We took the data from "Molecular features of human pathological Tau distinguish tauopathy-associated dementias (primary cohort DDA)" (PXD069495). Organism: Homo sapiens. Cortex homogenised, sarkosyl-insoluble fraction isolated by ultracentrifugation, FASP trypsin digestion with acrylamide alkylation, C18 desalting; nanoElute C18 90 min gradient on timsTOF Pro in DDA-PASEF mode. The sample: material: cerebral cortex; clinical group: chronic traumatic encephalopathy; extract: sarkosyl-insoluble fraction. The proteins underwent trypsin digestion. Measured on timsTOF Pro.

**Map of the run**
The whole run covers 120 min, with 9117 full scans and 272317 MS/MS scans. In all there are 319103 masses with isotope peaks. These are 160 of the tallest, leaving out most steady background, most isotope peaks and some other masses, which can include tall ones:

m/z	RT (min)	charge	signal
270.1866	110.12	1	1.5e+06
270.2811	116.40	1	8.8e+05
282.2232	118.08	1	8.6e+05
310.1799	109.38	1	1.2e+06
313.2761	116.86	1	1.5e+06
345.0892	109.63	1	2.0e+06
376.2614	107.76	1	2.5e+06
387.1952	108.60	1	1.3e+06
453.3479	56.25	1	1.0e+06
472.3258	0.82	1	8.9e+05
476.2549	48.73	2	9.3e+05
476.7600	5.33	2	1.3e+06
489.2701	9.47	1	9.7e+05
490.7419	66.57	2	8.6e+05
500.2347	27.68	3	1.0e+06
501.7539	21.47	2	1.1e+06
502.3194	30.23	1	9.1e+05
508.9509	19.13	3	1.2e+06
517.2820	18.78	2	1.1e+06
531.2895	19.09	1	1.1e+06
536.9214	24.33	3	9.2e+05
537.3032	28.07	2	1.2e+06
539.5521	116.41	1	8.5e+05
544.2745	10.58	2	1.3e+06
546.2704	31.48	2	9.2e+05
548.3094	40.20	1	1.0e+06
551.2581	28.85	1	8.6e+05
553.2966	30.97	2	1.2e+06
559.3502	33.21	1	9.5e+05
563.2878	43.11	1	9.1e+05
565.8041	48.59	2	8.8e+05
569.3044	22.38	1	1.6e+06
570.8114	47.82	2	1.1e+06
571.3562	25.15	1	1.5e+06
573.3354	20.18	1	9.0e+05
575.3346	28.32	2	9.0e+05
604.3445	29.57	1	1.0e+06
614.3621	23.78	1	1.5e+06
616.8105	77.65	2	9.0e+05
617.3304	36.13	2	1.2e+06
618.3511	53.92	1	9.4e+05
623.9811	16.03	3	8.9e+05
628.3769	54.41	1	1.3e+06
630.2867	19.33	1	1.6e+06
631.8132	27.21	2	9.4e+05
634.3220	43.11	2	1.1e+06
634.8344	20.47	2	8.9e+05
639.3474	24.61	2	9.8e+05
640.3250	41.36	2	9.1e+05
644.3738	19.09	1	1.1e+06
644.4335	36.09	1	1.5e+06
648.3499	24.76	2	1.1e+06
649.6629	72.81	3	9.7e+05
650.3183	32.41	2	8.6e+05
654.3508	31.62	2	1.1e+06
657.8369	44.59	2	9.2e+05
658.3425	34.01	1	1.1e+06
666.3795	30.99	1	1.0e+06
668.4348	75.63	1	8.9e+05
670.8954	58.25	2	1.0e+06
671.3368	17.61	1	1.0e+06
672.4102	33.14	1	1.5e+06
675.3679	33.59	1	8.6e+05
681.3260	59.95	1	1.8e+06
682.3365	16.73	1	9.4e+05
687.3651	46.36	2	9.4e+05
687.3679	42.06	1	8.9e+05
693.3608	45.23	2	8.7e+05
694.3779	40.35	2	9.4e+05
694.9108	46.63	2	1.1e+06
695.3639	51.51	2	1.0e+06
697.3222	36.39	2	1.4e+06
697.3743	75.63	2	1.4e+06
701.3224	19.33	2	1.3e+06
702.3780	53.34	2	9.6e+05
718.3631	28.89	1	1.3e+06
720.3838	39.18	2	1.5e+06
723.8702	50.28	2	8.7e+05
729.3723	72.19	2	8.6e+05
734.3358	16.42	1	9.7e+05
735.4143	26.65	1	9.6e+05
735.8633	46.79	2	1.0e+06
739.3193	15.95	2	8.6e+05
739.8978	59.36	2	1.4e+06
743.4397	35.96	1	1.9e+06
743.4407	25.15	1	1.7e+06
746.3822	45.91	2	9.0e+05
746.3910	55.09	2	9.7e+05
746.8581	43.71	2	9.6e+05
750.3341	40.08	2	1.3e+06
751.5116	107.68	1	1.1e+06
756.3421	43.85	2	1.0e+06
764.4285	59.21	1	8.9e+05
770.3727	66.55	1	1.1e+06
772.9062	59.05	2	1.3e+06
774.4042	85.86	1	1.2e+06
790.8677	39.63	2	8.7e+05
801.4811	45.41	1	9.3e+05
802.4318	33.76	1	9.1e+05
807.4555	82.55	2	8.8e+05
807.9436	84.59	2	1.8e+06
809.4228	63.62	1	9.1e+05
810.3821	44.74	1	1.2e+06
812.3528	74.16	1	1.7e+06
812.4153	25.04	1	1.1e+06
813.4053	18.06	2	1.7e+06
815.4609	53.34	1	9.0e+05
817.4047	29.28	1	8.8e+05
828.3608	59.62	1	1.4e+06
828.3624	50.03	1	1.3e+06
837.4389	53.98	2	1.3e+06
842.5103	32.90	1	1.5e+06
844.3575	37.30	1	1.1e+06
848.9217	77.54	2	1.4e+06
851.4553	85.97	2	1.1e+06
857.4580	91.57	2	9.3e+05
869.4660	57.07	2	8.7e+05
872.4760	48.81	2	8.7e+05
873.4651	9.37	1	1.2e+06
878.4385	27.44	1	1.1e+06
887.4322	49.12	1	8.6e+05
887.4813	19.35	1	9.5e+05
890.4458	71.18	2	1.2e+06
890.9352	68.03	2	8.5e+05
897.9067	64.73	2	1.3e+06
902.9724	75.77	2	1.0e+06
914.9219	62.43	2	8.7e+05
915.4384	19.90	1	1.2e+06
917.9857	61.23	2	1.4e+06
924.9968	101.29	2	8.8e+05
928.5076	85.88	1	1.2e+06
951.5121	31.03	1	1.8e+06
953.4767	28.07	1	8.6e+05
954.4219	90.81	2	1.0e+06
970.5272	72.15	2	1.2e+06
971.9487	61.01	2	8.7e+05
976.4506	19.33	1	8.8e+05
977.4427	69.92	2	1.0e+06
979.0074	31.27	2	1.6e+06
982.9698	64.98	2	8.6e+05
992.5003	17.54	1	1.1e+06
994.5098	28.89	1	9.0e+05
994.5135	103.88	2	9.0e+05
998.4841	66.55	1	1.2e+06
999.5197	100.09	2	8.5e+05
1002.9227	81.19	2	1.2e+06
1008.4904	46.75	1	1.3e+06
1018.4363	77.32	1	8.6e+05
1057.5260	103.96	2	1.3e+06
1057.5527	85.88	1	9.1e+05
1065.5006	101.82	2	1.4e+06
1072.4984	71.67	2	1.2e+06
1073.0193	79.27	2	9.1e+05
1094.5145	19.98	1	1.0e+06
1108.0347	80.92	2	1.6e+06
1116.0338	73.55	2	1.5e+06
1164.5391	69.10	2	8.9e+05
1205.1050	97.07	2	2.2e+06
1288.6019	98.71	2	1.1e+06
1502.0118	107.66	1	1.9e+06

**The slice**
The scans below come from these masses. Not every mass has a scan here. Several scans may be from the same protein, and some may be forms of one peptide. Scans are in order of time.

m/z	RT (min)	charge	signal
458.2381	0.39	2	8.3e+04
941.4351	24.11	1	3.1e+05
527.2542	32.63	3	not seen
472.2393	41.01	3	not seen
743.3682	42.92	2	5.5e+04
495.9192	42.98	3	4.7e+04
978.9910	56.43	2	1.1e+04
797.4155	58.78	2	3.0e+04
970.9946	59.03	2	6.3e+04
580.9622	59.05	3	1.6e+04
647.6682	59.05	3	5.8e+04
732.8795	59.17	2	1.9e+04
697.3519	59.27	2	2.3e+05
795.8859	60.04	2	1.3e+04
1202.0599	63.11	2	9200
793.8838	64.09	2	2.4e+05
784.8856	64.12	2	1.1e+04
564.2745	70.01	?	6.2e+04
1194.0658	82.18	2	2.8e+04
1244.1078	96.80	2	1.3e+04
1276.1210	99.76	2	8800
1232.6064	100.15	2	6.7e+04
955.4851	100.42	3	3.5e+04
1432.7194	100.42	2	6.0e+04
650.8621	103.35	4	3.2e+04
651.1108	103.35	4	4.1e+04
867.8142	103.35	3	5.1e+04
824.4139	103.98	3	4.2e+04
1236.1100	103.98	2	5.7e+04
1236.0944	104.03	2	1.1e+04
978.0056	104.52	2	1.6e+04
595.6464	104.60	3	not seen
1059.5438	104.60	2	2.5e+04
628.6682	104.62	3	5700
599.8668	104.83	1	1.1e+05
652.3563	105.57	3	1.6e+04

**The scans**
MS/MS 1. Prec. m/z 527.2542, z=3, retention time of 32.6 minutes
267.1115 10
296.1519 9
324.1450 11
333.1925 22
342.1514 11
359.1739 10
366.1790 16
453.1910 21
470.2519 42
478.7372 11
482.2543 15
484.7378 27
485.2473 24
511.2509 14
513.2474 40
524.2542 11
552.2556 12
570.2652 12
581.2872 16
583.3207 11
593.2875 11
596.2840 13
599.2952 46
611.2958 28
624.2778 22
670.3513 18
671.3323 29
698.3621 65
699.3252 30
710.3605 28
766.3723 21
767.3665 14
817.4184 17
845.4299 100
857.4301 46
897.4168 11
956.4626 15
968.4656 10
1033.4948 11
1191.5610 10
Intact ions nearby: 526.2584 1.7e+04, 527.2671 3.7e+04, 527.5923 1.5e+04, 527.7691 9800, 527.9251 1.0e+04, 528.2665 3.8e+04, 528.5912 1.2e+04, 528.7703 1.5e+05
Suggested sequence: C[+71.0371]TLASSEFSHEAVK, fairly confident, 90%
Source protein: AP-2 complex subunit alpha-2 (AP2A2, O94973) (or a close relative)
Fragment annotation: {"y6": 670.3513, "y7": 817.4184, "y11^2": 596.2840, "y10-NH3^2": 552.2556, "y5": 583.3207, "y9": 1033.4948, "y11": 1191.5610}

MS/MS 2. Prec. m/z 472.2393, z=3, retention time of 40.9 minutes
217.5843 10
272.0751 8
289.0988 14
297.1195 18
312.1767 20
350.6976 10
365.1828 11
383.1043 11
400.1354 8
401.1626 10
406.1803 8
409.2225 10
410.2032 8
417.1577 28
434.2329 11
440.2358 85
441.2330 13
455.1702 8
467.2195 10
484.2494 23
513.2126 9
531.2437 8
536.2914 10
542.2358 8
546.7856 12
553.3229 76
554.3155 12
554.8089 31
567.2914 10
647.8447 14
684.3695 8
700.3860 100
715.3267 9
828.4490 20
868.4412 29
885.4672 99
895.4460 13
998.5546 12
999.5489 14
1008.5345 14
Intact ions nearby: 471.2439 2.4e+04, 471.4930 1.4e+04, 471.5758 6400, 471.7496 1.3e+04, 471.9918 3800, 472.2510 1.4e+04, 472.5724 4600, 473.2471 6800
Suggested sequence: C[+71.0371]NQLGQFLQHR, confident, 99%
Source protein: AP-2 complex subunit alpha-2 (AP2A2, O94973) (or a close relative)
Fragment annotation: {"y5": 700.3860, "y7": 885.4672, "y3": 440.2358, "y4": 553.3229, "y7-NH3": 868.4412, "b3": 417.1577, "y2": 312.1767, "y6": 828.4490, "b2": 289.0988, "y8": 998.5546, "y5^2": 350.6976, "y4-NH3": 536.2914, "b4-NH3": 513.2126, "b6": 715.3267, "b2-NH3": 272.0751, "b3-NH3": 400.1354}

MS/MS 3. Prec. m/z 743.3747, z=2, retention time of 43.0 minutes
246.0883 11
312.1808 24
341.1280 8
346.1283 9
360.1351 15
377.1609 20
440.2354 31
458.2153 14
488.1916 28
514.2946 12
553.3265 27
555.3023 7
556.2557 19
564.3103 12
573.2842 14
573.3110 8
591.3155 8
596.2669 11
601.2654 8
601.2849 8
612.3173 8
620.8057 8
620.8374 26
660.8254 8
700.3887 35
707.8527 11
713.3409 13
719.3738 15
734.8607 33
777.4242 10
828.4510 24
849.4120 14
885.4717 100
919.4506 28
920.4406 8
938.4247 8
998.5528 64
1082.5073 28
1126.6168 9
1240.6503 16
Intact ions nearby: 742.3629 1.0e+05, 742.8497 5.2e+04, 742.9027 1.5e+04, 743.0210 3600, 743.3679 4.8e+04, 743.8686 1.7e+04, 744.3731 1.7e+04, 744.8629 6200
Against scan 2, this peptide measures about 71.04 Da heavier. Shared peaks include that scan's y2, y3, y4, y5, y6, y7 and y8. Moved by the same mass: that scan's b2 to 360.1351 (b3 here), b3 to 488.1916 (b4 here).
Suggested sequence: AC[+71.0371]NQLGQFLQHR, confident, 99%
Source protein: AP-2 complex subunit alpha-2 (AP2A2, O94973) (or a close relative)
Fragment annotation: {"y7": 885.4717, "y8": 998.5528, "y5": 700.3887, "precursor-NH3^2": 734.8607, "y3": 440.2354, "b4": 488.1916, "y4": 553.3265, "y10^2": 620.8374, "y2": 312.1808, "y6": 828.4510, "y10": 1240.6503, "b3": 360.1351, "a5": 573.2842, "y11^2": 707.8527, "b2": 246.0883, "y9": 1126.6168, "y10-NH3^2": 612.3173, "b5": 601.2849, "y9-NH3^2": 555.3023}

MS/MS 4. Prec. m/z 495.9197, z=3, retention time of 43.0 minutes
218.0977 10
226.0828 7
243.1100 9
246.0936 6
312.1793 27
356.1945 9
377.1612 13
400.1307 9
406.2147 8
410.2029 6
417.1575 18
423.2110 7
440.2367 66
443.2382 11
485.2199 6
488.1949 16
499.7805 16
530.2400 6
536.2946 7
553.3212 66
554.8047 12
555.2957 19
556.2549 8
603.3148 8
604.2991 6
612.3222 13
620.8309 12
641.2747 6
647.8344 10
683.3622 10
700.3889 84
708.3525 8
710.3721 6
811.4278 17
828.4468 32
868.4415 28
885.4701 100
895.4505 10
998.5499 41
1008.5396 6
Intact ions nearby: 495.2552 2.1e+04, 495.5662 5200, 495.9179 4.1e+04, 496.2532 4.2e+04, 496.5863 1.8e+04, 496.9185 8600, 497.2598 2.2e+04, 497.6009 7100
The same neutral mass as scan 3, at another charge and at about the same time. The peaks in common include that scan's y2, y3, y4, y5, y6, y7, y8 and y10^2.
Suggested sequence: AC[+71.0371]NQLGQFLQHR, confident, 99%
Source protein: AP-2 complex subunit alpha-2 (AP2A2, O94973) (or a close relative)
Fragment annotation: {"y7": 885.4701, "y5": 700.3889, "y4": 553.3212, "y3": 440.2367, "y8": 998.5499, "y6": 828.4468, "y7-NH3": 868.4415, "y2": 312.1793, "y9-NH3^2": 555.2957, "internal C[+71.0371]NQ": 417.1575, "y6-NH3": 811.4278, "b4": 488.1949, "y8^2": 499.7805, "y10-NH3^2": 612.3222, "y10^2": 620.8309, "y7^2": 443.2382, "a2": 218.0977, "y5-NH3": 683.3622, "internal NQ": 243.1100, "internal NQL": 356.1945, "y6-NH3^2": 406.2147, "y3-NH3": 423.2110, "y4-NH3": 536.2946, "internal C[+71.0371]NQL": 530.2400, "b2": 246.0936, "b6-NH3": 641.2747}

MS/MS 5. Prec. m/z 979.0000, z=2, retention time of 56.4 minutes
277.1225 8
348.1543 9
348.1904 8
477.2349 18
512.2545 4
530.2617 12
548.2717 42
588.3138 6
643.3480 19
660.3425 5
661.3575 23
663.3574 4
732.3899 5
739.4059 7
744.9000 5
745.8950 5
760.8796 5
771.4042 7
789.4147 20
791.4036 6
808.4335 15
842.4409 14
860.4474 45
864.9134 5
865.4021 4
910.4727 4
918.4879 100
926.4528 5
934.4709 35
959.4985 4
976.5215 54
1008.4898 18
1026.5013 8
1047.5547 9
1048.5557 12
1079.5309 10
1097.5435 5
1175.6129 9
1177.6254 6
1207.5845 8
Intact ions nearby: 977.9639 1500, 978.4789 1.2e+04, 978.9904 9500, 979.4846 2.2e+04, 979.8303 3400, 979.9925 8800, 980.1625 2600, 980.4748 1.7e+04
Suggested sequence: TVFEALQAP[+15.9949]AC[+71.0371]HENLVK, tentative, 40%; or another sequence or form, tentative, 60%
Source protein: AP-2 complex subunit alpha-2 (AP2A2, O94973), if the peptide is right
Fragment annotation: {"b8": 860.4474, "b5": 548.2717, "b6": 661.3575, "b7": 789.4147, "b6-H2O": 643.3480, "b4": 477.2349, "b8-H2O": 842.4409, "b5-H2O": 530.2617, "y9-H2O": 1079.5309, "internal FEA": 348.1543, "b3": 348.1904, "b7-H2O": 771.4042, "y6": 739.4059, "y9": 1097.5435}

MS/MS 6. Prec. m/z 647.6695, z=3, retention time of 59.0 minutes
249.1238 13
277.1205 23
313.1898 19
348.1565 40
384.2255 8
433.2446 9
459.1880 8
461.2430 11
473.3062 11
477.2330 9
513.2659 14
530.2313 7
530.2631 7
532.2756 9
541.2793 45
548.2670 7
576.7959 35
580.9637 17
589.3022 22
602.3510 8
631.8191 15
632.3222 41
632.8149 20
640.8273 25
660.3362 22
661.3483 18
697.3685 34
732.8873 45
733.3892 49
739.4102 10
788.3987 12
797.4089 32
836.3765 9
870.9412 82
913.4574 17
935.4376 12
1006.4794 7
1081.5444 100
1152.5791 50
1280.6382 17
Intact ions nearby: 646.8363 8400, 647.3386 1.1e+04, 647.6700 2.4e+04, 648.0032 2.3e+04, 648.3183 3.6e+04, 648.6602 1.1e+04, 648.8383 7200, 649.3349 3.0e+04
Suggested sequence: TVFEALQAPAC[+71.0371]HENLVK, confident, 99%
Source protein: AP-2 complex subunit alpha-2 (AP2A2, O94973)
Fragment annotation: {"y9": 1081.5444, "y15^2": 870.9412, "y10": 1152.5791, "y13^2+i": 733.3892, "y13^2": 732.8873, "y9^2": 541.2793, "y11-NH3^2": 632.3222, "internal FEA": 348.1565, "y10^2": 576.7959, "y12^2": 697.3685, "y14^2": 797.4089, "y11^2": 640.8273, "internal FE": 277.1205, "internal ALQ": 313.1898, "b6": 661.3483, "y15^3": 580.9637, "y7": 913.4574, "y11": 1280.6382, "y11-H2O^2": 631.8191, "internal FE-CO": 249.1238, "y14-H2O^2": 788.3987, "internal FEAL": 461.2430, "y4": 473.3062, "y6": 739.4102, "b4": 477.2330, "y9-H2O^2": 532.2756, "y5": 602.3510, "internal ALQA": 384.2255, "b5": 548.2670, "b5-H2O": 530.2631}

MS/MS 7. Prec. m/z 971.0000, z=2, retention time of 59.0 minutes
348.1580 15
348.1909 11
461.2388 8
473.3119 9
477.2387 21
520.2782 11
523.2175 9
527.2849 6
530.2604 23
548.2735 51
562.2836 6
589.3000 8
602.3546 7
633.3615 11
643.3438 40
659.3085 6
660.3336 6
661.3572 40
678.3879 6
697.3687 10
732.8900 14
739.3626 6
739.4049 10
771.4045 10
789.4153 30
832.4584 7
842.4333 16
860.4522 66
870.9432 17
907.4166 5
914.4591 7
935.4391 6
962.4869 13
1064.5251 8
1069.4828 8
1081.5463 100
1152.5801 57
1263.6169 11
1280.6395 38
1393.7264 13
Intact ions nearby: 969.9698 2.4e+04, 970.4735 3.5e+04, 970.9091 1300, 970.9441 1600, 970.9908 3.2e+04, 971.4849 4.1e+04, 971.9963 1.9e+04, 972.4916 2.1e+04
Same neutral mass as scan 6, in a different charge state and at about the same time. The peaks in common include that scan's y5, y6, y9, y10, y11, y12^2, y13^2 and y15^2.
Suggested sequence: TVFEALQAPAC[+71.0371]HENLVK, confident, 99%
Source protein: AP-2 complex subunit alpha-2 (AP2A2, O94973)
Fragment annotation: {"y9": 1081.5463, "b8": 860.4522, "y10": 1152.5801, "b5": 548.2735, "b6": 661.3572, "b6-H2O": 643.3438, "y11": 1280.6395, "b7": 789.4153, "b5-H2O": 530.2604, "b4": 477.2387, "y15^2": 870.9432, "b8-H2O": 842.4333, "internal FEA": 348.1580, "y13^2": 732.8900, "y12": 1393.7264, "precursor-NH3^2": 962.4869, "b3": 348.1909, "a5": 520.2782, "y11-NH3": 1263.6169, "a6": 633.3615, "y6": 739.4049, "y12^2": 697.3687, "b7-H2O": 771.4045, "y4": 473.3119, "internal FEAL": 461.2388, "y9-NH3": 1064.5251, "a8": 832.4584, "y5": 602.3546}

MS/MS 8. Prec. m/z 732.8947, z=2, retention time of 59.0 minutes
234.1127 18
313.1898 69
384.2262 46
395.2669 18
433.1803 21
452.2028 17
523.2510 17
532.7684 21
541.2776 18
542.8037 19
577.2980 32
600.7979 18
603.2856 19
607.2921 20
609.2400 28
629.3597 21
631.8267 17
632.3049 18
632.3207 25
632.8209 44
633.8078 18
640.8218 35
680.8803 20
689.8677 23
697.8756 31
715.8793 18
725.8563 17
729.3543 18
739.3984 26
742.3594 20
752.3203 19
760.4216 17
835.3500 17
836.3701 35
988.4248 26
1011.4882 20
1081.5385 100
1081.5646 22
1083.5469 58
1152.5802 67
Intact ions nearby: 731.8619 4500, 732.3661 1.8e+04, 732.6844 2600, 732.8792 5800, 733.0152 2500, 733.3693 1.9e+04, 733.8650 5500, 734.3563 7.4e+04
Relative to scan 7, the neutral mass is about 476.21 Da lighter. Recurring here: scan 7's y6, y9 and y10.
Suggested sequence: ALQAPAC[+71.0371]HENLVK, tentative, 50%; or another sequence or form, tentative, 50%
Source protein: AP-2 complex subunit alpha-2 (AP2A2, O94973), if the peptide is right
Fragment annotation: {"y9": 1081.5385, "b3": 313.1898, "y10": 1152.5802, "b4": 384.2262, "y11^2": 640.8218, "internal PAC[+71.0371]HE": 609.2400, "y6": 739.3984, "y9-NH3^2": 532.7684, "y9^2": 541.2776, "y11-NH3^2": 632.3049, "y11-H2O^2": 631.8267}

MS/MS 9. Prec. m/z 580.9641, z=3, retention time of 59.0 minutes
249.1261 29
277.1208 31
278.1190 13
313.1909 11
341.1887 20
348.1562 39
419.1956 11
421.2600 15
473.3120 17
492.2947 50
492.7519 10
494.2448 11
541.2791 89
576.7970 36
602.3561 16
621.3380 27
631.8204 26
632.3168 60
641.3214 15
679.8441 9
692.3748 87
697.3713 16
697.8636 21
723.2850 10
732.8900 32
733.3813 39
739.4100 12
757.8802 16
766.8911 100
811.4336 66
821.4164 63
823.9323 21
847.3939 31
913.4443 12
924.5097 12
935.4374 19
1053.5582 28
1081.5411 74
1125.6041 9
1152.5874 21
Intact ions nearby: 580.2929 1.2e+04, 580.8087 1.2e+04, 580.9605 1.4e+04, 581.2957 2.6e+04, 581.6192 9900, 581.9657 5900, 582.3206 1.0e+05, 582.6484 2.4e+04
Relative to scan 7, the neutral mass is about 200.11 Da lighter. The two peak together, so the shorter may have broken off the longer in the ion source. Recurring here: that scan's y4, y5, y6, y9, y10, y12^2 and y13^2. Shifted by that mass: scan 7's b4 to 277.1208 (b2 here), b5 to 348.1562 (b3 here).
Suggested sequence: FEALQAPAC[+71.0371]HENLVK, confident, 99%
Source protein: AP-2 complex subunit alpha-2 (AP2A2, O94973)
Fragment annotation: {"y9^2": 541.2791, "y9": 1081.5411, "y11-NH3^2": 632.3168, "b3": 348.1562, "y10^2": 576.7970, "y13^2": 732.8900, "b2": 277.1208, "a2": 249.1261, "y11-H2O^2": 631.8204, "y10": 1152.5874, "y4": 473.3120, "y5": 602.3561, "y12^2": 697.3713, "y6": 739.4100, "y7": 913.4443, "internal ALQ": 313.1909, "y8^2": 492.7519}

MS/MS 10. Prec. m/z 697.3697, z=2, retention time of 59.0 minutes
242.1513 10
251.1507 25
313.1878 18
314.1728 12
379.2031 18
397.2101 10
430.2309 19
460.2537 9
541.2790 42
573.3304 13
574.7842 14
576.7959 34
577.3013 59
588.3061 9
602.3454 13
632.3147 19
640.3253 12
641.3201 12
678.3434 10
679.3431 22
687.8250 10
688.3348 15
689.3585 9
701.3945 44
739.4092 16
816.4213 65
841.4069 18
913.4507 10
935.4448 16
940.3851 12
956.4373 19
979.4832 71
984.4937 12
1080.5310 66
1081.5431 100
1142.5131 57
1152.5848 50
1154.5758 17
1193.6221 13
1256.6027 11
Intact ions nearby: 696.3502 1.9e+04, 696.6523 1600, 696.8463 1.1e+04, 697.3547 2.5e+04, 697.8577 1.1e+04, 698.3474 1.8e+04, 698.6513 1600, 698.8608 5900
Compared with scan 9, the neutral mass is about 347.15 Da lighter. Recurring here: scan 9's y5, y6, y7, y9, y9^2, y10 and y10^2.
Suggested sequence: LQAPAC[+71.0371]HENLVK, confident, 99%
Source protein: AP-2 complex subunit alpha-2 (AP2A2, O94973)
Fragment annotation: {"y9": 1081.5431, "y10": 1152.5848, "y9^2": 541.2790, "y10^2": 576.7959, "y11-NH3^2": 632.3147, "b3": 313.1878, "y6": 739.4092, "b10^2": 574.7842, "y5": 602.3454, "y8": 984.4937, "y7": 913.4507, "b2": 242.1513}

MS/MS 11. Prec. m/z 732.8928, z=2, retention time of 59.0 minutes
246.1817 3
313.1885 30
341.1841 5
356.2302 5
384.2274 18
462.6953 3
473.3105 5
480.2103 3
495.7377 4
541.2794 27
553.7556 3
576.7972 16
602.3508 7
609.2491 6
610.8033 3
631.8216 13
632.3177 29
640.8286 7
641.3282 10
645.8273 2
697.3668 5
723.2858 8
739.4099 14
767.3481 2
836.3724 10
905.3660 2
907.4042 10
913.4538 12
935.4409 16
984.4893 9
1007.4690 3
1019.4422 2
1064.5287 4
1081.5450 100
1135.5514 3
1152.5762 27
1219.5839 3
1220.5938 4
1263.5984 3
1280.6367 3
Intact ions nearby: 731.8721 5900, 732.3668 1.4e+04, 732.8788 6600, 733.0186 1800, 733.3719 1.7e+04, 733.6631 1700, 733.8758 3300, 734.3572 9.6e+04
Against scan 10, this peptide measures about 71.05 Da heavier. Shared peaks include that scan's y5, y6, y7, y8, y9, y9^2, y10 and y10^2. Moved by the same mass: that scan's b2 to 313.1885 (b3 here), b3 to 384.2274 (b4 here).
Suggested sequence: ALQAPAC[+71.0371]HENLVK, confident, 99%
Source protein: AP-2 complex subunit alpha-2 (AP2A2, O94973)
Fragment annotation: {"y9": 1081.5450, "b3": 313.1885, "y11-NH3^2": 632.3177, "y9^2": 541.2794, "y10": 1152.5762, "b4": 384.2274, "y10^2": 576.7972, "y6": 739.4099, "y11-H2O^2": 631.8216, "y7": 913.4538, "y11^2+i": 641.3282, "y8": 984.4893, "internal PAC[+71.0371]HEN": 723.2858, "y5": 602.3508, "y11^2": 640.8286, "internal PAC[+71.0371]HE": 609.2491, "y4": 473.3105, "y12^2": 697.3668, "a4": 356.2302, "b11+i": 1220.5938, "y9-NH3": 1064.5287, "y11": 1280.6367, "b10^2": 553.7556, "y11-NH3": 1263.5984, "y2": 246.1817, "y10-NH3": 1135.5514, "b11": 1219.5839}

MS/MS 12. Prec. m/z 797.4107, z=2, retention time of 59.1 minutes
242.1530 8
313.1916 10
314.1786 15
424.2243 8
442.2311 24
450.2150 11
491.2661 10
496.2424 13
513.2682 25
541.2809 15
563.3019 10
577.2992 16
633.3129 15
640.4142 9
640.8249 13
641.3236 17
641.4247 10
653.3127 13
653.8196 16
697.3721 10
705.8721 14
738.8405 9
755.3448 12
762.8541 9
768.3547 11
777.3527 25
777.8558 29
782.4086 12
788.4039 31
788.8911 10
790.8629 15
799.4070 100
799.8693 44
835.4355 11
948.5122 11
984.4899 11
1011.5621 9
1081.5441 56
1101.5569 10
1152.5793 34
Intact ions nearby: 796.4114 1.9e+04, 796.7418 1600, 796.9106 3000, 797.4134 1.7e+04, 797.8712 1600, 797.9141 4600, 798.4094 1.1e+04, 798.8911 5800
Relative to scan 11, this peptide measures about 129.04 Da heavier. The peaks in common include scan 11's y8, y9, y9^2, y10, y11^2 and y12^2. Shifted by that mass: that scan's b3 to 442.2311 (b4 here), b4 to 513.2682 (b5 here).
Suggested sequence: EALQAPAC[+71.0371]HENLVK, fairly confident, 90%
Source protein: AP-2 complex subunit alpha-2 (AP2A2, O94973)
Fragment annotation: {"y9": 1081.5441, "y10": 1152.5793, "precursor-H2O^2": 788.4039, "b5": 513.2682, "b4": 442.2311, "y11^2+i": 641.3236, "y9^2": 541.2809, "b5-NH3": 496.2424, "y11^2": 640.8249, "y8": 984.4899, "precursor-NH3^2": 788.8911, "y12^2": 697.3721, "b4-H2O": 424.2243}

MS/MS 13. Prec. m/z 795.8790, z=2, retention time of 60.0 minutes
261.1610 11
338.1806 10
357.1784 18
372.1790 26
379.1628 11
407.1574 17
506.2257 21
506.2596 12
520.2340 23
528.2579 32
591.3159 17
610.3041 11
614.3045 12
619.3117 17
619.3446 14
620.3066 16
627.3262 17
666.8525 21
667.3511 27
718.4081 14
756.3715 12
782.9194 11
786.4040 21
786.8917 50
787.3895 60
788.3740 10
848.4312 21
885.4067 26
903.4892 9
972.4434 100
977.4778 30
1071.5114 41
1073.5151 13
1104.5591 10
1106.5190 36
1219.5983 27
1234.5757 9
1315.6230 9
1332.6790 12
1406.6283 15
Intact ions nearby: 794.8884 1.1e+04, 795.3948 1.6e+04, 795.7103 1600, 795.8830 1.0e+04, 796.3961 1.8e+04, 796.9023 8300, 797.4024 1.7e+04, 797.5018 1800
Suggested sequence: IAGDYVSEEVW[+3.9949]YR, fairly confident, 90%
Source protein: AP-2 complex subunit alpha-2 (AP2A2, O94973) (or a close relative)
Fragment annotation: {"y7": 972.4434, "y8": 1071.5114, "y3": 528.2579, "y6": 885.4067, "b5": 520.2340, "b4": 357.1784, "a6": 591.3159, "y4": 627.3262, "b6": 619.3117, "internal AGDY": 407.1574, "y11": 1406.6283, "y5": 756.3715, "y4-NH3": 610.3041, "y2": 338.1806, "y9": 1234.5757}

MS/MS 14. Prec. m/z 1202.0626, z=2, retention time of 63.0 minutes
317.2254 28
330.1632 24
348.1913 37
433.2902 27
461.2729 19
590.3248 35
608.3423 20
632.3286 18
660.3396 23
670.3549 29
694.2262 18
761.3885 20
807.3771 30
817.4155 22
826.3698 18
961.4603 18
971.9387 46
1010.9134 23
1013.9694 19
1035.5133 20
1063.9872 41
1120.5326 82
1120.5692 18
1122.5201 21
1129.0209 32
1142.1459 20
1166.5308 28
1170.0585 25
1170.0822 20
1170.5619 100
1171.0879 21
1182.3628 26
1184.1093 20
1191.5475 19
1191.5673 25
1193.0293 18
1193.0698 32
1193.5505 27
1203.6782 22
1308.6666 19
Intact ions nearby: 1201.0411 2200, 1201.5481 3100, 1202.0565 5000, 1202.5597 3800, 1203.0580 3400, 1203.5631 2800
Relative to scan 1, the neutral mass is about 823.37 Da heavier. The peaks in common include scan 1's y6, y7 and y11.
Suggested sequence: YLALESM[+15.9949]C[+71.0371]TLASSEFSHEAVK, fairly confident, 90%
Source protein: AP-2 complex subunit alpha-2 (AP2A2, O94973) (or a close relative)
Fragment annotation: {"y10": 1120.5326, "y17^2": 971.9387, "y19^2": 1063.9872, "b3": 348.1913, "b5": 590.3248, "b20^2": 1129.0209, "precursor-H2O^2": 1193.0698, "y6": 670.3549, "precursor-NH3^2": 1193.5505, "y11": 1191.5673, "y7": 817.4155, "b4": 461.2729}

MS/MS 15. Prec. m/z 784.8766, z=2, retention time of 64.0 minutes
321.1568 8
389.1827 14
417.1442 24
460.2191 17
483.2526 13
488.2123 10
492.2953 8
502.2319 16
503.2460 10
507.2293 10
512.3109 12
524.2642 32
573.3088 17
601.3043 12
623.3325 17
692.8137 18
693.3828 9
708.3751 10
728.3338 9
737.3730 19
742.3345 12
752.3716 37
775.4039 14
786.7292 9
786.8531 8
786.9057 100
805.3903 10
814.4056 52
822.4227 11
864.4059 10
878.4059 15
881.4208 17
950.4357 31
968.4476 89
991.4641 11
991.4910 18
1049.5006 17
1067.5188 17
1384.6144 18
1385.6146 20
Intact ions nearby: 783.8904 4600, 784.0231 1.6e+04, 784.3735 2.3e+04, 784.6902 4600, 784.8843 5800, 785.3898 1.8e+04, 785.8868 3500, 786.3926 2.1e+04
Suggested sequence: IAGD[-18.0106]YVSEEVWYR, fairly confident, 85%; or another sequence or form, doubtful, 15%
Source protein: AP-2 complex subunit alpha-2 (AP2A2, O94973) (or a close relative)
Fragment annotation: {"y7": 968.4476, "y5": 752.3716, "y3": 524.2642, "y7-H2O": 950.4357, "y11+i": 1385.6146, "y11^2": 692.8137, "y11": 1384.6144, "y8": 1067.5188, "y8-H2O": 1049.5006, "y4": 623.3325, "y6": 881.4208, "a6": 573.3088, "b5": 502.2319, "b6": 601.3043, "y12^2": 728.3338, "b4-H2O": 321.1568}

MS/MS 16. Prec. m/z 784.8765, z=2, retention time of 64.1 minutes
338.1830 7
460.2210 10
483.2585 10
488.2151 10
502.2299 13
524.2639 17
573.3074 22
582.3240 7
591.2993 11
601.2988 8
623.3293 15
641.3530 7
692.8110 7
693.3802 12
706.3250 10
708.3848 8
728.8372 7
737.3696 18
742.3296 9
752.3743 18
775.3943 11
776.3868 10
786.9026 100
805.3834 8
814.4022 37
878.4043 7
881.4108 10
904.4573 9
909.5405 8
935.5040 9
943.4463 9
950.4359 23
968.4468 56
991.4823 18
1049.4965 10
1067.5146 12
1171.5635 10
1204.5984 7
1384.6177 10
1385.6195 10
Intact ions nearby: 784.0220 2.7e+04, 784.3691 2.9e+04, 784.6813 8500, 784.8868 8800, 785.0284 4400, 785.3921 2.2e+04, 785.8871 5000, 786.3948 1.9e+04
Suggested sequence: no confident match

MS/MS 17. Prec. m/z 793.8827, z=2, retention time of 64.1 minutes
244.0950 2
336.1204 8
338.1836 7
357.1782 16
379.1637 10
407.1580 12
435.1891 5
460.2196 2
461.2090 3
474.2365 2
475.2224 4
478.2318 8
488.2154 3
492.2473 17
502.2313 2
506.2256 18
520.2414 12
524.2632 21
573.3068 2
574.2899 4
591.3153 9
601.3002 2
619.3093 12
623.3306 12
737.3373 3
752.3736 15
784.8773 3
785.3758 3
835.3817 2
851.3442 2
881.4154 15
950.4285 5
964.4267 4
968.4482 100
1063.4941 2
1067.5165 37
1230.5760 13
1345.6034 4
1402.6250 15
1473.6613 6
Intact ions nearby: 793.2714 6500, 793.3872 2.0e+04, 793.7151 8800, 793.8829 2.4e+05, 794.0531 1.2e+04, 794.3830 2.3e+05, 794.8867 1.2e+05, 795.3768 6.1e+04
Compared with scan 13, the neutral mass is about 3.99 Da lighter. Recurring here: scan 13's b4, b5, b6 and y2. Shifted by that mass: scan 13's y3 to 524.2632, y4 to 623.3306, y5 to 752.3736, y6 to 881.4154, y7 to 968.4482.
Suggested sequence: IAGDYVSEEVWYR, confident, 99%
Source protein: AP-2 complex subunit alpha-2 (AP2A2, O94973) (or a close relative)
Fragment annotation: {"y7": 968.4482, "y8": 1067.5165, "y3": 524.2632, "a5": 492.2473, "b4": 357.1782, "y6": 881.4154, "y5": 752.3736, "y11": 1402.6250, "y9": 1230.5760, "y4": 623.3306, "b5": 520.2414, "b6": 619.3093, "internal AGDY": 407.1580, "a6": 591.3153, "internal GDY": 336.1204, "y2": 338.1836, "y12": 1473.6613, "y7-H2O": 950.4285, "internal GDYV": 435.1891, "y10": 1345.6034, "b9": 964.4267, "precursor-H2O^2+i": 785.3758, "precursor-H2O^2": 784.8773, "y12^2": 737.3373, "b10": 1063.4941, "internal AGD": 244.0950, "b8": 835.3817, "b5-H2O": 502.2313, "b6-H2O": 601.3002}

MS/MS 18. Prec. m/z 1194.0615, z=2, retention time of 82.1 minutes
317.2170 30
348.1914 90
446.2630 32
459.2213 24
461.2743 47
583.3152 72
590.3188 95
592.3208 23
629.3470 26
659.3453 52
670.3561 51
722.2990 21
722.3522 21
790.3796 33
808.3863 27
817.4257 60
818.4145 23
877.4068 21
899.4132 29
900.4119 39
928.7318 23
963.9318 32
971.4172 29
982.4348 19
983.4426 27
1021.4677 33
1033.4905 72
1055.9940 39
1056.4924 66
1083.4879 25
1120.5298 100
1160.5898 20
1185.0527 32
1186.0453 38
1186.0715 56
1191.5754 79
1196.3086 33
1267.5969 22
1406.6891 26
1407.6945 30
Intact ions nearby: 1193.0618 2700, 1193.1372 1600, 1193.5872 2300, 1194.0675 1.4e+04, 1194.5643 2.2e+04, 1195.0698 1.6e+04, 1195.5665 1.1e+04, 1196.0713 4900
Compared with scan 14, this peptide measures about 16.00 Da lighter. The peaks in common include scan 14's b3, b4, b5, y6, y7, y10 and y11. Moved by the same mass, divided by the ion's charge: that scan's y17^2 to 963.9318, y19^2 to 1055.9940.
Suggested sequence: YLALESMC[+71.0371]TLASSEFSHEAVK, confident, 99%
Source protein: AP-2 complex subunit alpha-2 (AP2A2, O94973) (or a close relative)
Fragment annotation: {"y10": 1120.5298, "b5": 590.3188, "b3": 348.1914, "y11": 1191.5754, "y9": 1033.4905, "y5": 583.3152, "y19^2+i": 1056.4924, "y7": 817.4257, "b6-H2O": 659.3453, "y6": 670.3561, "b4": 461.2743, "y19^2": 1055.9940, "y14^2": 790.3796, "precursor-H2O^2": 1185.0527, "y4": 446.2630, "y17^2": 963.9318, "y3": 317.2170, "y16^2": 899.4132, "b7": 808.3863, "b9": 1083.4879, "b11": 1267.5969, "b8": 982.4348}

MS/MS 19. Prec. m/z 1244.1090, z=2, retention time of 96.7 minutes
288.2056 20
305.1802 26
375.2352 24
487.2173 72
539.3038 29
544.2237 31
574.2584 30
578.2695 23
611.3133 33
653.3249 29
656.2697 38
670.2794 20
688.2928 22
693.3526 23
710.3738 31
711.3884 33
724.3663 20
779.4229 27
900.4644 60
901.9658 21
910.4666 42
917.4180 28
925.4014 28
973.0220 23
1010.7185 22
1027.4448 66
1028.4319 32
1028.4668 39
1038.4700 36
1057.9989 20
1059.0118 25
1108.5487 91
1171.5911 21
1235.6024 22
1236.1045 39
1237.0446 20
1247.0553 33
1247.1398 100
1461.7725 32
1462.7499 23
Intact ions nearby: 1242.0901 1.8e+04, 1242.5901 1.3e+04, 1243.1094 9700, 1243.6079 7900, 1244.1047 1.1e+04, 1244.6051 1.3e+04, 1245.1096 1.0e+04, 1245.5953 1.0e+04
Suggested sequence: SNAPQIVAEM[+15.9949]LSYLETADYSIR, fairly confident, 90%
Source protein: AP-2 complex subunit alpha-2 (AP2A2, O94973)
Fragment annotation: {"b9": 910.4666, "precursor-NH3^2+i": 1236.1045, "b6": 611.3133, "b7": 710.3738, "y5": 653.3249, "y3": 375.2352, "b7-NH3": 693.3526, "precursor-NH3^2": 1235.6024, "y6": 724.3663, "y2": 288.2056}

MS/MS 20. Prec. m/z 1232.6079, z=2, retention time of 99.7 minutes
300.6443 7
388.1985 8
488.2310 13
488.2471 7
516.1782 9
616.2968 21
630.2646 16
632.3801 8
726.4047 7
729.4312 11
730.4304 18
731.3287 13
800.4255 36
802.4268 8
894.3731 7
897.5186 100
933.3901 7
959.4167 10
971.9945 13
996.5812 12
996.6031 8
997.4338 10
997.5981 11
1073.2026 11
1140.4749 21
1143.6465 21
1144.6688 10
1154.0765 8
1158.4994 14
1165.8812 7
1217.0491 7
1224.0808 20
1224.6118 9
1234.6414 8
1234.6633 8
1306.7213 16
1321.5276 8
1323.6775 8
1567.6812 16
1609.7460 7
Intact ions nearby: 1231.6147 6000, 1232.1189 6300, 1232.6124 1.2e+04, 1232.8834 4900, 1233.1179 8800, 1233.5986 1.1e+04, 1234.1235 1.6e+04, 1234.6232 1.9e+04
Suggested sequence: ASTDLQDYTYYFVPAPWLSVK, confident, 99%
Source protein: AP-2 complex subunit alpha-2 (AP2A2, O94973) (or a close relative)
Fragment annotation: {"y8": 897.5186, "y10": 1143.6465, "b6": 616.2968, "b10-H2O": 1140.4749, "precursor-NH3^2": 1224.0808, "b13": 1567.6812, "y11": 1306.7213, "b10": 1158.4994, "b5": 488.2310, "b7": 731.3287, "y9": 996.5812, "y6": 729.4312, "y5": 632.3801, "b8": 894.3731}

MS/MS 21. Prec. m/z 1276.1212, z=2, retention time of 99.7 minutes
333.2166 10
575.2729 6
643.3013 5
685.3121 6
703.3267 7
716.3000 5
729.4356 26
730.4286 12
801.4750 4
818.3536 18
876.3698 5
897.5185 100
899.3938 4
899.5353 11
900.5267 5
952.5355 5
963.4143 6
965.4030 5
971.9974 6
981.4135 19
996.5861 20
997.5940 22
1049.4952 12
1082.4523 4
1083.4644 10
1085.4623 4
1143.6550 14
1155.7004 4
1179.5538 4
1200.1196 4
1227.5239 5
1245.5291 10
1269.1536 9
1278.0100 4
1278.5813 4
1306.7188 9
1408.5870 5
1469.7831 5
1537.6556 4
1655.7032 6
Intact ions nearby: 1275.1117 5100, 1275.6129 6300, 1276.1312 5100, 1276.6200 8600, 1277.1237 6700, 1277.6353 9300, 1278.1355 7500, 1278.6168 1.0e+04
Relative to scan 20, this peptide measures about 87.03 Da heavier. The peaks in common include that scan's y6, y8, y9, y10 and y11. Moved by the same mass: scan 20's b6 to 703.3267 (b7 here), b7 to 818.3536 (b8 here), b8 to 981.4135 (b9 here), b10 to 1245.5291 (b11 here).
Suggested sequence: SASTDLQDYTYYFVPAPWLSVK, confident, 99%
Source protein: AP-2 complex subunit alpha-2 (AP2A2, O94973) (or a close relative)
Fragment annotation: {"y8": 897.5185, "y6": 729.4356, "y9+i": 997.5940, "y9": 996.5861, "b9": 981.4135, "b8": 818.3536, "y10": 1143.6550, "b11": 1245.5291, "y3": 333.2166, "y11": 1306.7188, "b7": 703.3267, "b9-H2O": 963.4143, "b6": 575.2729, "b7-H2O": 685.3121, "b11-H2O": 1227.5239, "b12": 1408.5870, "y12": 1469.7831, "b13-H2O": 1537.6556, "b10": 1082.4523}

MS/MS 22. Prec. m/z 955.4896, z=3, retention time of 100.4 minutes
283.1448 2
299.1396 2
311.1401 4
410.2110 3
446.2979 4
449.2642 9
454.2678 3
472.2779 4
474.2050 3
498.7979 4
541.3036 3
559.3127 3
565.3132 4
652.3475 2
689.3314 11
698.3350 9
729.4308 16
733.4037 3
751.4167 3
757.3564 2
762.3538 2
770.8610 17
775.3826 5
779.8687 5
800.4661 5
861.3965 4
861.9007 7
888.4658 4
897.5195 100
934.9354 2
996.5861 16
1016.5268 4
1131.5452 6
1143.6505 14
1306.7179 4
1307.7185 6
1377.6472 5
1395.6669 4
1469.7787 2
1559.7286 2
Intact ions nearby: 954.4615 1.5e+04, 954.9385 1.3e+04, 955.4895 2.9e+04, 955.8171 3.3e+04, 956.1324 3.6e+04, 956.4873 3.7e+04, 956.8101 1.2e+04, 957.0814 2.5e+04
Relative to scan 21, this peptide measures about 313.22 Da heavier. Shared peaks include that scan's y6, y8, y9, y10, y11 and y12. Shifted by that mass: that scan's b7 to 1016.5268 (b10 here), b10 to 1395.6669 (b13 here).
Suggested sequence: IVTSASTDLQDYTYYFVPAPWLSVK, confident, 99%
Source protein: AP-2 complex subunit alpha-2 (AP2A2, O94973)
Fragment annotation: {"y8": 897.5195, "y6": 729.4308, "y9": 996.5861, "y10": 1143.6505, "y8^2": 449.2642, "y11+i": 1307.7185, "b11": 1131.5452, "b13-H2O": 1377.6472, "b8": 775.3826, "y7": 800.4661, "y11": 1306.7179, "b9": 888.4658, "b5": 472.2779, "b10": 1016.5268, "internal PAPWL": 565.3132, "b13": 1395.6669, "internal YF": 311.1401, "y4": 446.2979, "y9^2": 498.7979, "b6": 559.3127, "b5-H2O": 454.2678, "internal YFV": 410.2110, "b6-H2O": 541.3036, "internal YYF": 474.2050, "y12": 1469.7787, "internal PAPWLS": 652.3475, "internal YF-CO": 283.1448}

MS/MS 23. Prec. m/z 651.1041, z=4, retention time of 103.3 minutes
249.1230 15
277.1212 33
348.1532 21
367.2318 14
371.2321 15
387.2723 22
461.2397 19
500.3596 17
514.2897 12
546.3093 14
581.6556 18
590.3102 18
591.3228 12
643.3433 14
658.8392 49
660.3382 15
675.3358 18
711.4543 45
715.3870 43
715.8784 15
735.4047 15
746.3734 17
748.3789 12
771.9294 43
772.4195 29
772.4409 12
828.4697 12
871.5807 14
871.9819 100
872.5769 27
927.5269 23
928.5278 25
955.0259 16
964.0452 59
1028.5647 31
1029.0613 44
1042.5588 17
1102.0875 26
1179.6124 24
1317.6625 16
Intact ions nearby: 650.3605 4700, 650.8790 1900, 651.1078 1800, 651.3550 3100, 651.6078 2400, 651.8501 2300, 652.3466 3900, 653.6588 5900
Suggested sequence: N[+0.9840]AVLFEAISLIIHHDSEPNLLVR, fairly confident, 85%; or another sequence or form, doubtful, 15%
Source protein: AP-2 complex subunit alpha-2 (AP2A2, O94973)
Fragment annotation: {"y15^2": 871.9819, "y17^2": 964.0452, "y11^2": 658.8392, "y6": 711.4543, "y18^2+i": 1029.0613, "y12^2": 715.3870, "y13^2": 771.9294, "internal FE": 277.1212, "y18^2": 1028.5647, "y19^2": 1102.0875, "y16^2": 928.5278, "y10": 1179.6124, "y8": 927.5269, "y3": 387.2723, "internal FEA": 348.1532, "internal LFEA": 461.2397, "b6": 675.3358, "y10^2": 590.3102, "y15^3": 581.6556, "y4": 500.3596, "b7": 746.3734, "y9": 1042.5588, "internal FE-CO": 249.1230, "y14^2": 828.4697}

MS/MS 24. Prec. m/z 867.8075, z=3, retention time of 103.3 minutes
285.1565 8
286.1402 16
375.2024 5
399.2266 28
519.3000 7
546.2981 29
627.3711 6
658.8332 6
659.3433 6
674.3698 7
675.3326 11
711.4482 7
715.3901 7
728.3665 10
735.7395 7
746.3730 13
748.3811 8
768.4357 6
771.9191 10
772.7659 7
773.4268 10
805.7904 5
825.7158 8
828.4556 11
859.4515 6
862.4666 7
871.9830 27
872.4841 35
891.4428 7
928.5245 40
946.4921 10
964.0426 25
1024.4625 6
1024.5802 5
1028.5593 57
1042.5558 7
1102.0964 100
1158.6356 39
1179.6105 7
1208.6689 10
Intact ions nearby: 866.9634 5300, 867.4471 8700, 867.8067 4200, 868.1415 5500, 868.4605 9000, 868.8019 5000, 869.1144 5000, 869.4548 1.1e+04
The same neutral mass as scan 23, at another charge and at about the same time. The peaks in common include scan 23's y12^2, y13^2, y14^2, y15^2, y16^2, y17^2, y18^2 and y19^2.
Suggested sequence: N[+0.9840]AVLFEAISLIIHHDSEPNLLVR, confident, 98%
Source protein: AP-2 complex subunit alpha-2 (AP2A2, O94973)
Fragment annotation: {"y19^2": 1102.0964, "y18^2": 1028.5593, "y16^2": 928.5245, "y20^2": 1158.6356, "y15^2+i": 872.4841, "b5": 546.2981, "b4": 399.2266, "y15^2": 871.9830, "y17^2": 964.0426, "b3": 286.1402, "b7": 746.3730, "y14^2": 828.4556, "b6": 675.3326, "y13^2": 771.9191, "b9": 946.4921, "b7-H2O": 728.3665, "y9": 1042.5558, "y10": 1179.6105, "y12^2": 715.3901, "y6": 711.4482, "y20^3": 772.7659, "b8": 859.4515, "y11^2": 658.8332, "y21^3": 805.7904}

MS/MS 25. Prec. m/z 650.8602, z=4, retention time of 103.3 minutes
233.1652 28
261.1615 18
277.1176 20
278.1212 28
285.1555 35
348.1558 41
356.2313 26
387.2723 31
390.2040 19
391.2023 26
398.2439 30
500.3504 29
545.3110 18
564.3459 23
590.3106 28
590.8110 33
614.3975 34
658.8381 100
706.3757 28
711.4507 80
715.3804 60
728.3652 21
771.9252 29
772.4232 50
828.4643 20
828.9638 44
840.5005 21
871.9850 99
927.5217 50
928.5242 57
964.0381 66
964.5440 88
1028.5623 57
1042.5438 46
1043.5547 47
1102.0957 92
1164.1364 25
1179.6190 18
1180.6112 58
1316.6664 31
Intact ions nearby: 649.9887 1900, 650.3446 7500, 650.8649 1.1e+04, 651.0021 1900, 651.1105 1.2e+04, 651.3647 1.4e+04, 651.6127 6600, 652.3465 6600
Against scan 23, the neutral mass is about 0.98 Da lighter. Shared peaks include scan 23's y12^2, y13^2, y14^2, y15^2, y16^2, y17^2, y18^2 and y19^2.
Suggested sequence: NAVLFEAISLIIHHDSEPNLLVR, confident, 99%
Source protein: AP-2 complex subunit alpha-2 (AP2A2, O94973)
Fragment annotation: {"y11^2": 658.8381, "y15^2": 871.9850, "y19^2": 1102.0957, "y17^2+i": 964.5440, "y6": 711.4507, "y17^2": 964.0381, "y12^2": 715.3804, "y16^2": 928.5242, "y18^2": 1028.5623, "y8": 927.5217, "y13^2+i": 772.4232, "y9+i": 1043.5547, "y9": 1042.5438, "internal FEA": 348.1558, "b3": 285.1555, "y5": 614.3975, "y10^2+i": 590.8110, "y3": 387.2723, "y11": 1316.6664, "b4": 398.2439, "y4": 500.3504, "y13^2": 771.9252, "y12-H2O^2": 706.3757, "internal LF-CO": 233.1652, "y10^2": 590.3106, "y6^2": 356.2313, "b21^2": 1164.1364, "b7-NH3": 728.3652, "y7": 840.5005, "internal FE": 277.1176, "y14^2": 828.4643, "internal LFE": 390.2040, "b5": 545.3110, "y10": 1179.6190, "internal LF": 261.1615}

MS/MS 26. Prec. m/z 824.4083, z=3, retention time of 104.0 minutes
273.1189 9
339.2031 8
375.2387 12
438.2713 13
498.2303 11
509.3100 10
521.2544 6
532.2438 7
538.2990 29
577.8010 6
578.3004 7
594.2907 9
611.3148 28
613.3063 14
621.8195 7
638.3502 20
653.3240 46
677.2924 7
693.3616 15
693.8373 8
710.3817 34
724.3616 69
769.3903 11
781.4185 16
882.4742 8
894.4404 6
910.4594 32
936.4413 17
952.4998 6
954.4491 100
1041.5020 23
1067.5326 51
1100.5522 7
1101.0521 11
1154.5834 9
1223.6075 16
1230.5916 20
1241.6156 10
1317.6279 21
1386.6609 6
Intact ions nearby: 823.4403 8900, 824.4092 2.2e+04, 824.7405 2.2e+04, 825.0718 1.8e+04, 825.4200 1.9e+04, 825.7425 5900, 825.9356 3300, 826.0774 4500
Against scan 19, the neutral mass is about 16.00 Da lighter. Recurring here: scan 19's b6, b7, b9, y3, y5 and y6.
Suggested sequence: SNAPQIVAEMLSYLETADYSIR, confident, 99%
Source protein: AP-2 complex subunit alpha-2 (AP2A2, O94973)
Fragment annotation: {"y8": 954.4491, "y6": 724.3616, "y9": 1067.5326, "y5": 653.3240, "b7": 710.3817, "b9": 910.4594, "y4": 538.2990, "b6": 611.3148, "b10": 1041.5020, "y11": 1317.6279, "internal PQIVAE": 638.3502, "y10": 1230.5916, "y8-H2O": 936.4413, "b8": 781.4185, "b12-H2O": 1223.6075, "b7-NH3": 693.3616, "internal PQIV": 438.2713, "y3": 375.2387, "b5": 498.2303, "b12": 1241.6156, "internal PQIVA": 509.3100, "b11": 1154.5834, "b6-NH3": 594.2907, "b3": 273.1189, "internal PQI": 339.2031, "b13-H2O": 1386.6609}

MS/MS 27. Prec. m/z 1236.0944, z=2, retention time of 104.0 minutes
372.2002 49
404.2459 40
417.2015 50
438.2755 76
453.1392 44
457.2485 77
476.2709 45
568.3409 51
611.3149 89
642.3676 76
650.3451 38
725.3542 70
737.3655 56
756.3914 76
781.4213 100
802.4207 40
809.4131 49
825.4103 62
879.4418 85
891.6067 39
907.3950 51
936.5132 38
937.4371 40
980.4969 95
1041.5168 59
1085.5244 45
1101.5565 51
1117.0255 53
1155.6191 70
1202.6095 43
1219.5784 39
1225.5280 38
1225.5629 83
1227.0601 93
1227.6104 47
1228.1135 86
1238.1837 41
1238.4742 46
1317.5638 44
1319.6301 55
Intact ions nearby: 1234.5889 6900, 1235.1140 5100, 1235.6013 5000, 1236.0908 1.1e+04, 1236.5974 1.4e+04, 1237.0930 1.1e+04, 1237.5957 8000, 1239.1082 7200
Same neutral mass as scan 26, at another charge and at about the same time. The peaks in common include that scan's b6, b8 and b10.
Suggested sequence: SNAPQIVAEMLSYLETADYSIR, tentative, 60%; or another sequence or form, tentative, 40%
Source protein: AP-2 complex subunit alpha-2 (AP2A2, O94973), if the peptide is right
Fragment annotation: {"b8": 781.4213, "b6": 611.3149, "precursor-NH3^2+i": 1228.1135, "y7": 825.4103, "b10": 1041.5168, "precursor-NH3^2": 1227.6104, "y8-NH3": 937.4371}

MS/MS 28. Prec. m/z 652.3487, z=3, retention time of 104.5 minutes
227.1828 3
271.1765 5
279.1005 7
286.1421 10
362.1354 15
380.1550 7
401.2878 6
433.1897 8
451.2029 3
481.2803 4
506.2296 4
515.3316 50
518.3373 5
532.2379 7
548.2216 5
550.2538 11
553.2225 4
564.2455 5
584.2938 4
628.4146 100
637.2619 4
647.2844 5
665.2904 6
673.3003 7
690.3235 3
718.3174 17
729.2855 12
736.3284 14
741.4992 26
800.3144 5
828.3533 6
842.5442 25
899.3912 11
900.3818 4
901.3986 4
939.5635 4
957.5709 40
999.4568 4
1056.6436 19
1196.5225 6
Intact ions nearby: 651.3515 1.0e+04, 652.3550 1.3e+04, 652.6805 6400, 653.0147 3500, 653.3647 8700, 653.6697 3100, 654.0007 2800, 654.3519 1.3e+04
Suggested sequence: AVDYTWYVDTILNLIR, confident, 99%
Source protein: AP-2 complex subunit alpha-2 (AP2A2, O94973)
Fragment annotation: {"y5": 628.4146, "y4": 515.3316, "y8": 957.5709, "y6": 741.4992, "y7": 842.5442, "y9": 1056.6436, "b6-H2O": 718.3174, "b6": 736.3284, "b5": 550.2538, "b7": 899.3912, "b3": 286.1421, "b5-H2O": 532.2379, "internal DY": 279.1005, "b10-H2O": 1196.5225, "y3": 401.2878, "internal WYVD": 564.2455, "y2-NH3": 271.1765, "y8-H2O": 939.5635}

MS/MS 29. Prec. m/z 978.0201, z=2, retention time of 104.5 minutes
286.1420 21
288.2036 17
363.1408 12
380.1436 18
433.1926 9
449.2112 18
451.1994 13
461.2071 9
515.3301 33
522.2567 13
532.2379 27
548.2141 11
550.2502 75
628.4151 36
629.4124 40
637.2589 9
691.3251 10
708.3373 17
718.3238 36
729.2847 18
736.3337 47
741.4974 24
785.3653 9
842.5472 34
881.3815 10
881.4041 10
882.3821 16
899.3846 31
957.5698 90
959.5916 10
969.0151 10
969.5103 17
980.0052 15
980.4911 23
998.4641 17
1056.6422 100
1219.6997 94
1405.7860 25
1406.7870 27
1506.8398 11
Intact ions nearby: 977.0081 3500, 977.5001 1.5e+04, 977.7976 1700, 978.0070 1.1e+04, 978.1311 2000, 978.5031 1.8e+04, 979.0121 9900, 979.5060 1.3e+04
Same neutral mass as scan 28, at another charge and at about the same time. Shared peaks include scan 28's b6, b7, y4, y5, y6, y7, y8 and y9.
Suggested sequence: AVDYTWYVDTILNLIR, confident, 99%
Source protein: AP-2 complex subunit alpha-2 (AP2A2, O94973)
Fragment annotation: {"y9": 1056.6422, "y10": 1219.6997, "y8": 957.5698, "b5": 550.2502, "b6": 736.3337, "b6-H2O": 718.3238, "y5": 628.4151, "y7": 842.5472, "y4": 515.3301, "b7": 899.3846, "b5-H2O": 532.2379, "y11+i": 1406.7870, "y11": 1405.7860, "y6": 741.4974, "b3": 286.1420, "b4": 449.2112, "internal DYT": 380.1436, "precursor-NH3^2": 969.5103, "b8": 998.4641, "a6": 708.3373, "y2": 288.2036, "internal YTW": 451.1994, "a5": 522.2567, "y12": 1506.8398, "b7-H2O": 881.3815, "precursor-H2O^2": 969.0151}

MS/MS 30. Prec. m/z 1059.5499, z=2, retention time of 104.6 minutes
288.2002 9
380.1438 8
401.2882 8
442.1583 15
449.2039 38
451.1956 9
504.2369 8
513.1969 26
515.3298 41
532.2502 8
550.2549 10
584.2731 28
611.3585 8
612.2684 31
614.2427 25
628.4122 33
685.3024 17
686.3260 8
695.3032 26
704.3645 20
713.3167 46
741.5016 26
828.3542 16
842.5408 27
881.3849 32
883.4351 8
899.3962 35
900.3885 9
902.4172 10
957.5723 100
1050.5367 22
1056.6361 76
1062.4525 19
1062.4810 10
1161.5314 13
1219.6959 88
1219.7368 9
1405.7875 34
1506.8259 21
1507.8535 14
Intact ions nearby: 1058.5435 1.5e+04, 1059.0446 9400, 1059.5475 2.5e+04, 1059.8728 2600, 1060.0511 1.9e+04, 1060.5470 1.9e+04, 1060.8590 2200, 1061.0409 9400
Against scan 29, this peptide measures about 163.06 Da heavier. The peaks in common include scan 29's y5, y6, y7, y8, y9, y10, y11 and y12. Moved by the same mass: scan 29's b3 to 449.2039 (b4 here), b4 to 612.2684 (b5 here), b5 to 713.3167 (b6 here), b6 to 899.3962 (b7 here), b7 to 1062.4525 (b8 here).
Suggested sequence: YAVDYTWYVDTILNLIR, confident, 99%
Source protein: AP-2 complex subunit alpha-2 (AP2A2, O94973)
Fragment annotation: {"y8": 957.5723, "y10": 1219.6959, "y9": 1056.6361, "b6": 713.3167, "y4": 515.3298, "b4": 449.2039, "b7": 899.3962, "y11": 1405.7875, "y5": 628.4122, "b7-H2O": 881.3849, "b5": 612.2684, "a5": 584.2731, "y7": 842.5408, "b6-H2O": 695.3032, "y6": 741.5016, "precursor-H2O^2": 1050.5367, "y12": 1506.8259, "b8": 1062.4525, "b9": 1161.5314, "y2": 288.2002, "internal YTW": 451.1956, "internal DYT": 380.1438, "y3": 401.2882}

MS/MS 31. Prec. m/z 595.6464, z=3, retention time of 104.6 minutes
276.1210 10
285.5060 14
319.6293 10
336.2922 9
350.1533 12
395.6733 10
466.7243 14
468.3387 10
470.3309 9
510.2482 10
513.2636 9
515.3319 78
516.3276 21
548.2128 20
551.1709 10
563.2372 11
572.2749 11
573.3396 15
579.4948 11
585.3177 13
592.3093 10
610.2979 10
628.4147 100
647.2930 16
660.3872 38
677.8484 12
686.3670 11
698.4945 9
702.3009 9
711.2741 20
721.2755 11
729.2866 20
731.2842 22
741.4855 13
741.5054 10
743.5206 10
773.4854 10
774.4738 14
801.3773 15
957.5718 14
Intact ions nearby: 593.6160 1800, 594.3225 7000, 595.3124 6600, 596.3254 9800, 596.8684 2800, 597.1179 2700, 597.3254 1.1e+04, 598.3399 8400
Relative to scan 28, this peptide measures about 170.11 Da lighter. Shared peaks include scan 28's y4, y5, y6 and y8. Moved by the same mass: scan 28's b7 to 729.2866 (b5 here).
Suggested sequence: DYTWYVDTILNLIR, fairly confident, 90%
Source protein: AP-2 complex subunit alpha-2 (AP2A2, O94973)
Fragment annotation: {"y5": 628.4147, "y4": 515.3319, "b5": 729.2866, "b4-H2O": 548.2128, "b5-H2O": 711.2741, "y8": 957.5718, "y6": 741.5054}

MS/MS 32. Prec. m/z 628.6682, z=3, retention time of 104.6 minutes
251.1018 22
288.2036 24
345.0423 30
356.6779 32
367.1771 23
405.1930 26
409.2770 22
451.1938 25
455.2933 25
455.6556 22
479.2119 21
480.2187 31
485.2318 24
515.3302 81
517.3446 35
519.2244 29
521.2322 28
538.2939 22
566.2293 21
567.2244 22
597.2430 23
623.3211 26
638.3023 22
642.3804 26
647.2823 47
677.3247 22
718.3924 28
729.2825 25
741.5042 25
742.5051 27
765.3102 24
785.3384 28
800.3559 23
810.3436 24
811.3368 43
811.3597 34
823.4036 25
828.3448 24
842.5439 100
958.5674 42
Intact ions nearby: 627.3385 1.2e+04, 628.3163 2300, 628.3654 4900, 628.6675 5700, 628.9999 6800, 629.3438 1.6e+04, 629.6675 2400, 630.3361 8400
Against scan 28, this peptide measures about 71.04 Da lighter. The peaks in common include scan 28's y4, y6 and y7. Moved by the same mass: that scan's b5 to 479.2119 (b4 here), b7 to 828.3448 (b6 here).
Suggested sequence: VDYTWYVDTILNLIR, fairly confident, 90%
Source protein: AP-2 complex subunit alpha-2 (AP2A2, O94973)
Fragment annotation: {"y7": 842.5439, "y4": 515.3302, "b5-H2O": 647.2823, "internal YTW": 451.1938, "y6": 741.5042, "y2": 288.2036, "b6-H2O": 810.3436, "b6": 828.3448, "a6": 800.3559, "b4": 479.2119}

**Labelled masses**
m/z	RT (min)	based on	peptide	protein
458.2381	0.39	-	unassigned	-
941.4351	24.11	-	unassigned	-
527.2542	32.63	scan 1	C[+71.0371]TLASSEFSHEAVK	AP2A2 (or a close relative)
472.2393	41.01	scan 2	C[+71.0371]NQLGQFLQHR	AP2A2 (or a close relative)
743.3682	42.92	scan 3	AC[+71.0371]NQLGQFLQHR	AP2A2 (or a close relative)
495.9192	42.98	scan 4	AC[+71.0371]NQLGQFLQHR	AP2A2 (or a close relative)
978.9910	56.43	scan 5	TVFEALQAP[+15.9949]AC[+71.0371]HENLVK (only a guess)	AP2A2, if the peptide is right
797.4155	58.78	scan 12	EALQAPAC[+71.0371]HENLVK	AP2A2
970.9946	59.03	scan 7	TVFEALQAPAC[+71.0371]HENLVK	AP2A2
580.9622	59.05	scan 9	FEALQAPAC[+71.0371]HENLVK	AP2A2
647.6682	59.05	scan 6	TVFEALQAPAC[+71.0371]HENLVK	AP2A2
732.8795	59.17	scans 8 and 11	ALQAPAC[+71.0371]HENLVK	AP2A2
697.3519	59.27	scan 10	LQAPAC[+71.0371]HENLVK	AP2A2
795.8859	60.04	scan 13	IAGDYVSEEVW[+3.9949]YR	AP2A2 (or a close relative)
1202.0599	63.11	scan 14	YLALESM[+15.9949]C[+71.0371]TLASSEFSHEAVK	AP2A2 (or a close relative)
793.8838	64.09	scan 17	IAGDYVSEEVWYR	AP2A2 (or a close relative)
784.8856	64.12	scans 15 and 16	IAGD[-18.0106]YVSEEVWYR	AP2A2 (or a close relative)
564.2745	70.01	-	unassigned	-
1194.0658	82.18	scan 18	YLALESMC[+71.0371]TLASSEFSHEAVK	AP2A2 (or a close relative)
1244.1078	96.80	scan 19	SNAPQIVAEM[+15.9949]LSYLETADYSIR	AP2A2
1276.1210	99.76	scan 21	SASTDLQDYTYYFVPAPWLSVK	AP2A2 (or a close relative)
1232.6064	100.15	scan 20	ASTDLQDYTYYFVPAPWLSVK	AP2A2 (or a close relative)
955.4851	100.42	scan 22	IVTSASTDLQDYTYYFVPAPWLSVK	AP2A2
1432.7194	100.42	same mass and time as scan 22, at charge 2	IVTSASTDLQDYTYYFVPAPWLSVK	AP2A2
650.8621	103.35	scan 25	NAVLFEAISLIIHHDSEPNLLVR	AP2A2
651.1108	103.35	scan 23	N[+0.9840]AVLFEAISLIIHHDSEPNLLVR	AP2A2
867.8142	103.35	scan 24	N[+0.9840]AVLFEAISLIIHHDSEPNLLVR	AP2A2
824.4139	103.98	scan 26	SNAPQIVAEMLSYLETADYSIR	AP2A2
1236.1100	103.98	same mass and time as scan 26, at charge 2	SNAPQIVAEMLSYLETADYSIR	AP2A2
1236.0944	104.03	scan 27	SNAPQIVAEMLSYLETADYSIR (uncertain)	AP2A2, if the peptide is right
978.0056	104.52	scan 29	AVDYTWYVDTILNLIR	AP2A2
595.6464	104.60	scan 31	DYTWYVDTILNLIR	AP2A2
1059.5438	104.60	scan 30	YAVDYTWYVDTILNLIR	AP2A2
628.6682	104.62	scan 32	VDYTWYVDTILNLIR	AP2A2
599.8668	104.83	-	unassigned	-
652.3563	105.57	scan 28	AVDYTWYVDTILNLIR	AP2A2

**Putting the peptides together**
- Scans 1, 2, 3, 4, 6, 7, 9, 10, 11, 12, 13, 14, 15, 17, 18, 19, 20, 21, 22, 23, 24, 25, 26, 28, 29, 30, 31 and 32: 19 peptides of AP-2 complex subunit alpha-2 (AP2A2, O94973). These scans cover residues 236-260, 306-340, 346-366, 399-420, 434-463 and 481-497 of its 939 residues. 7 of the peptides could also come from a close relative. Scans 5, 8 and 27 may belong here too.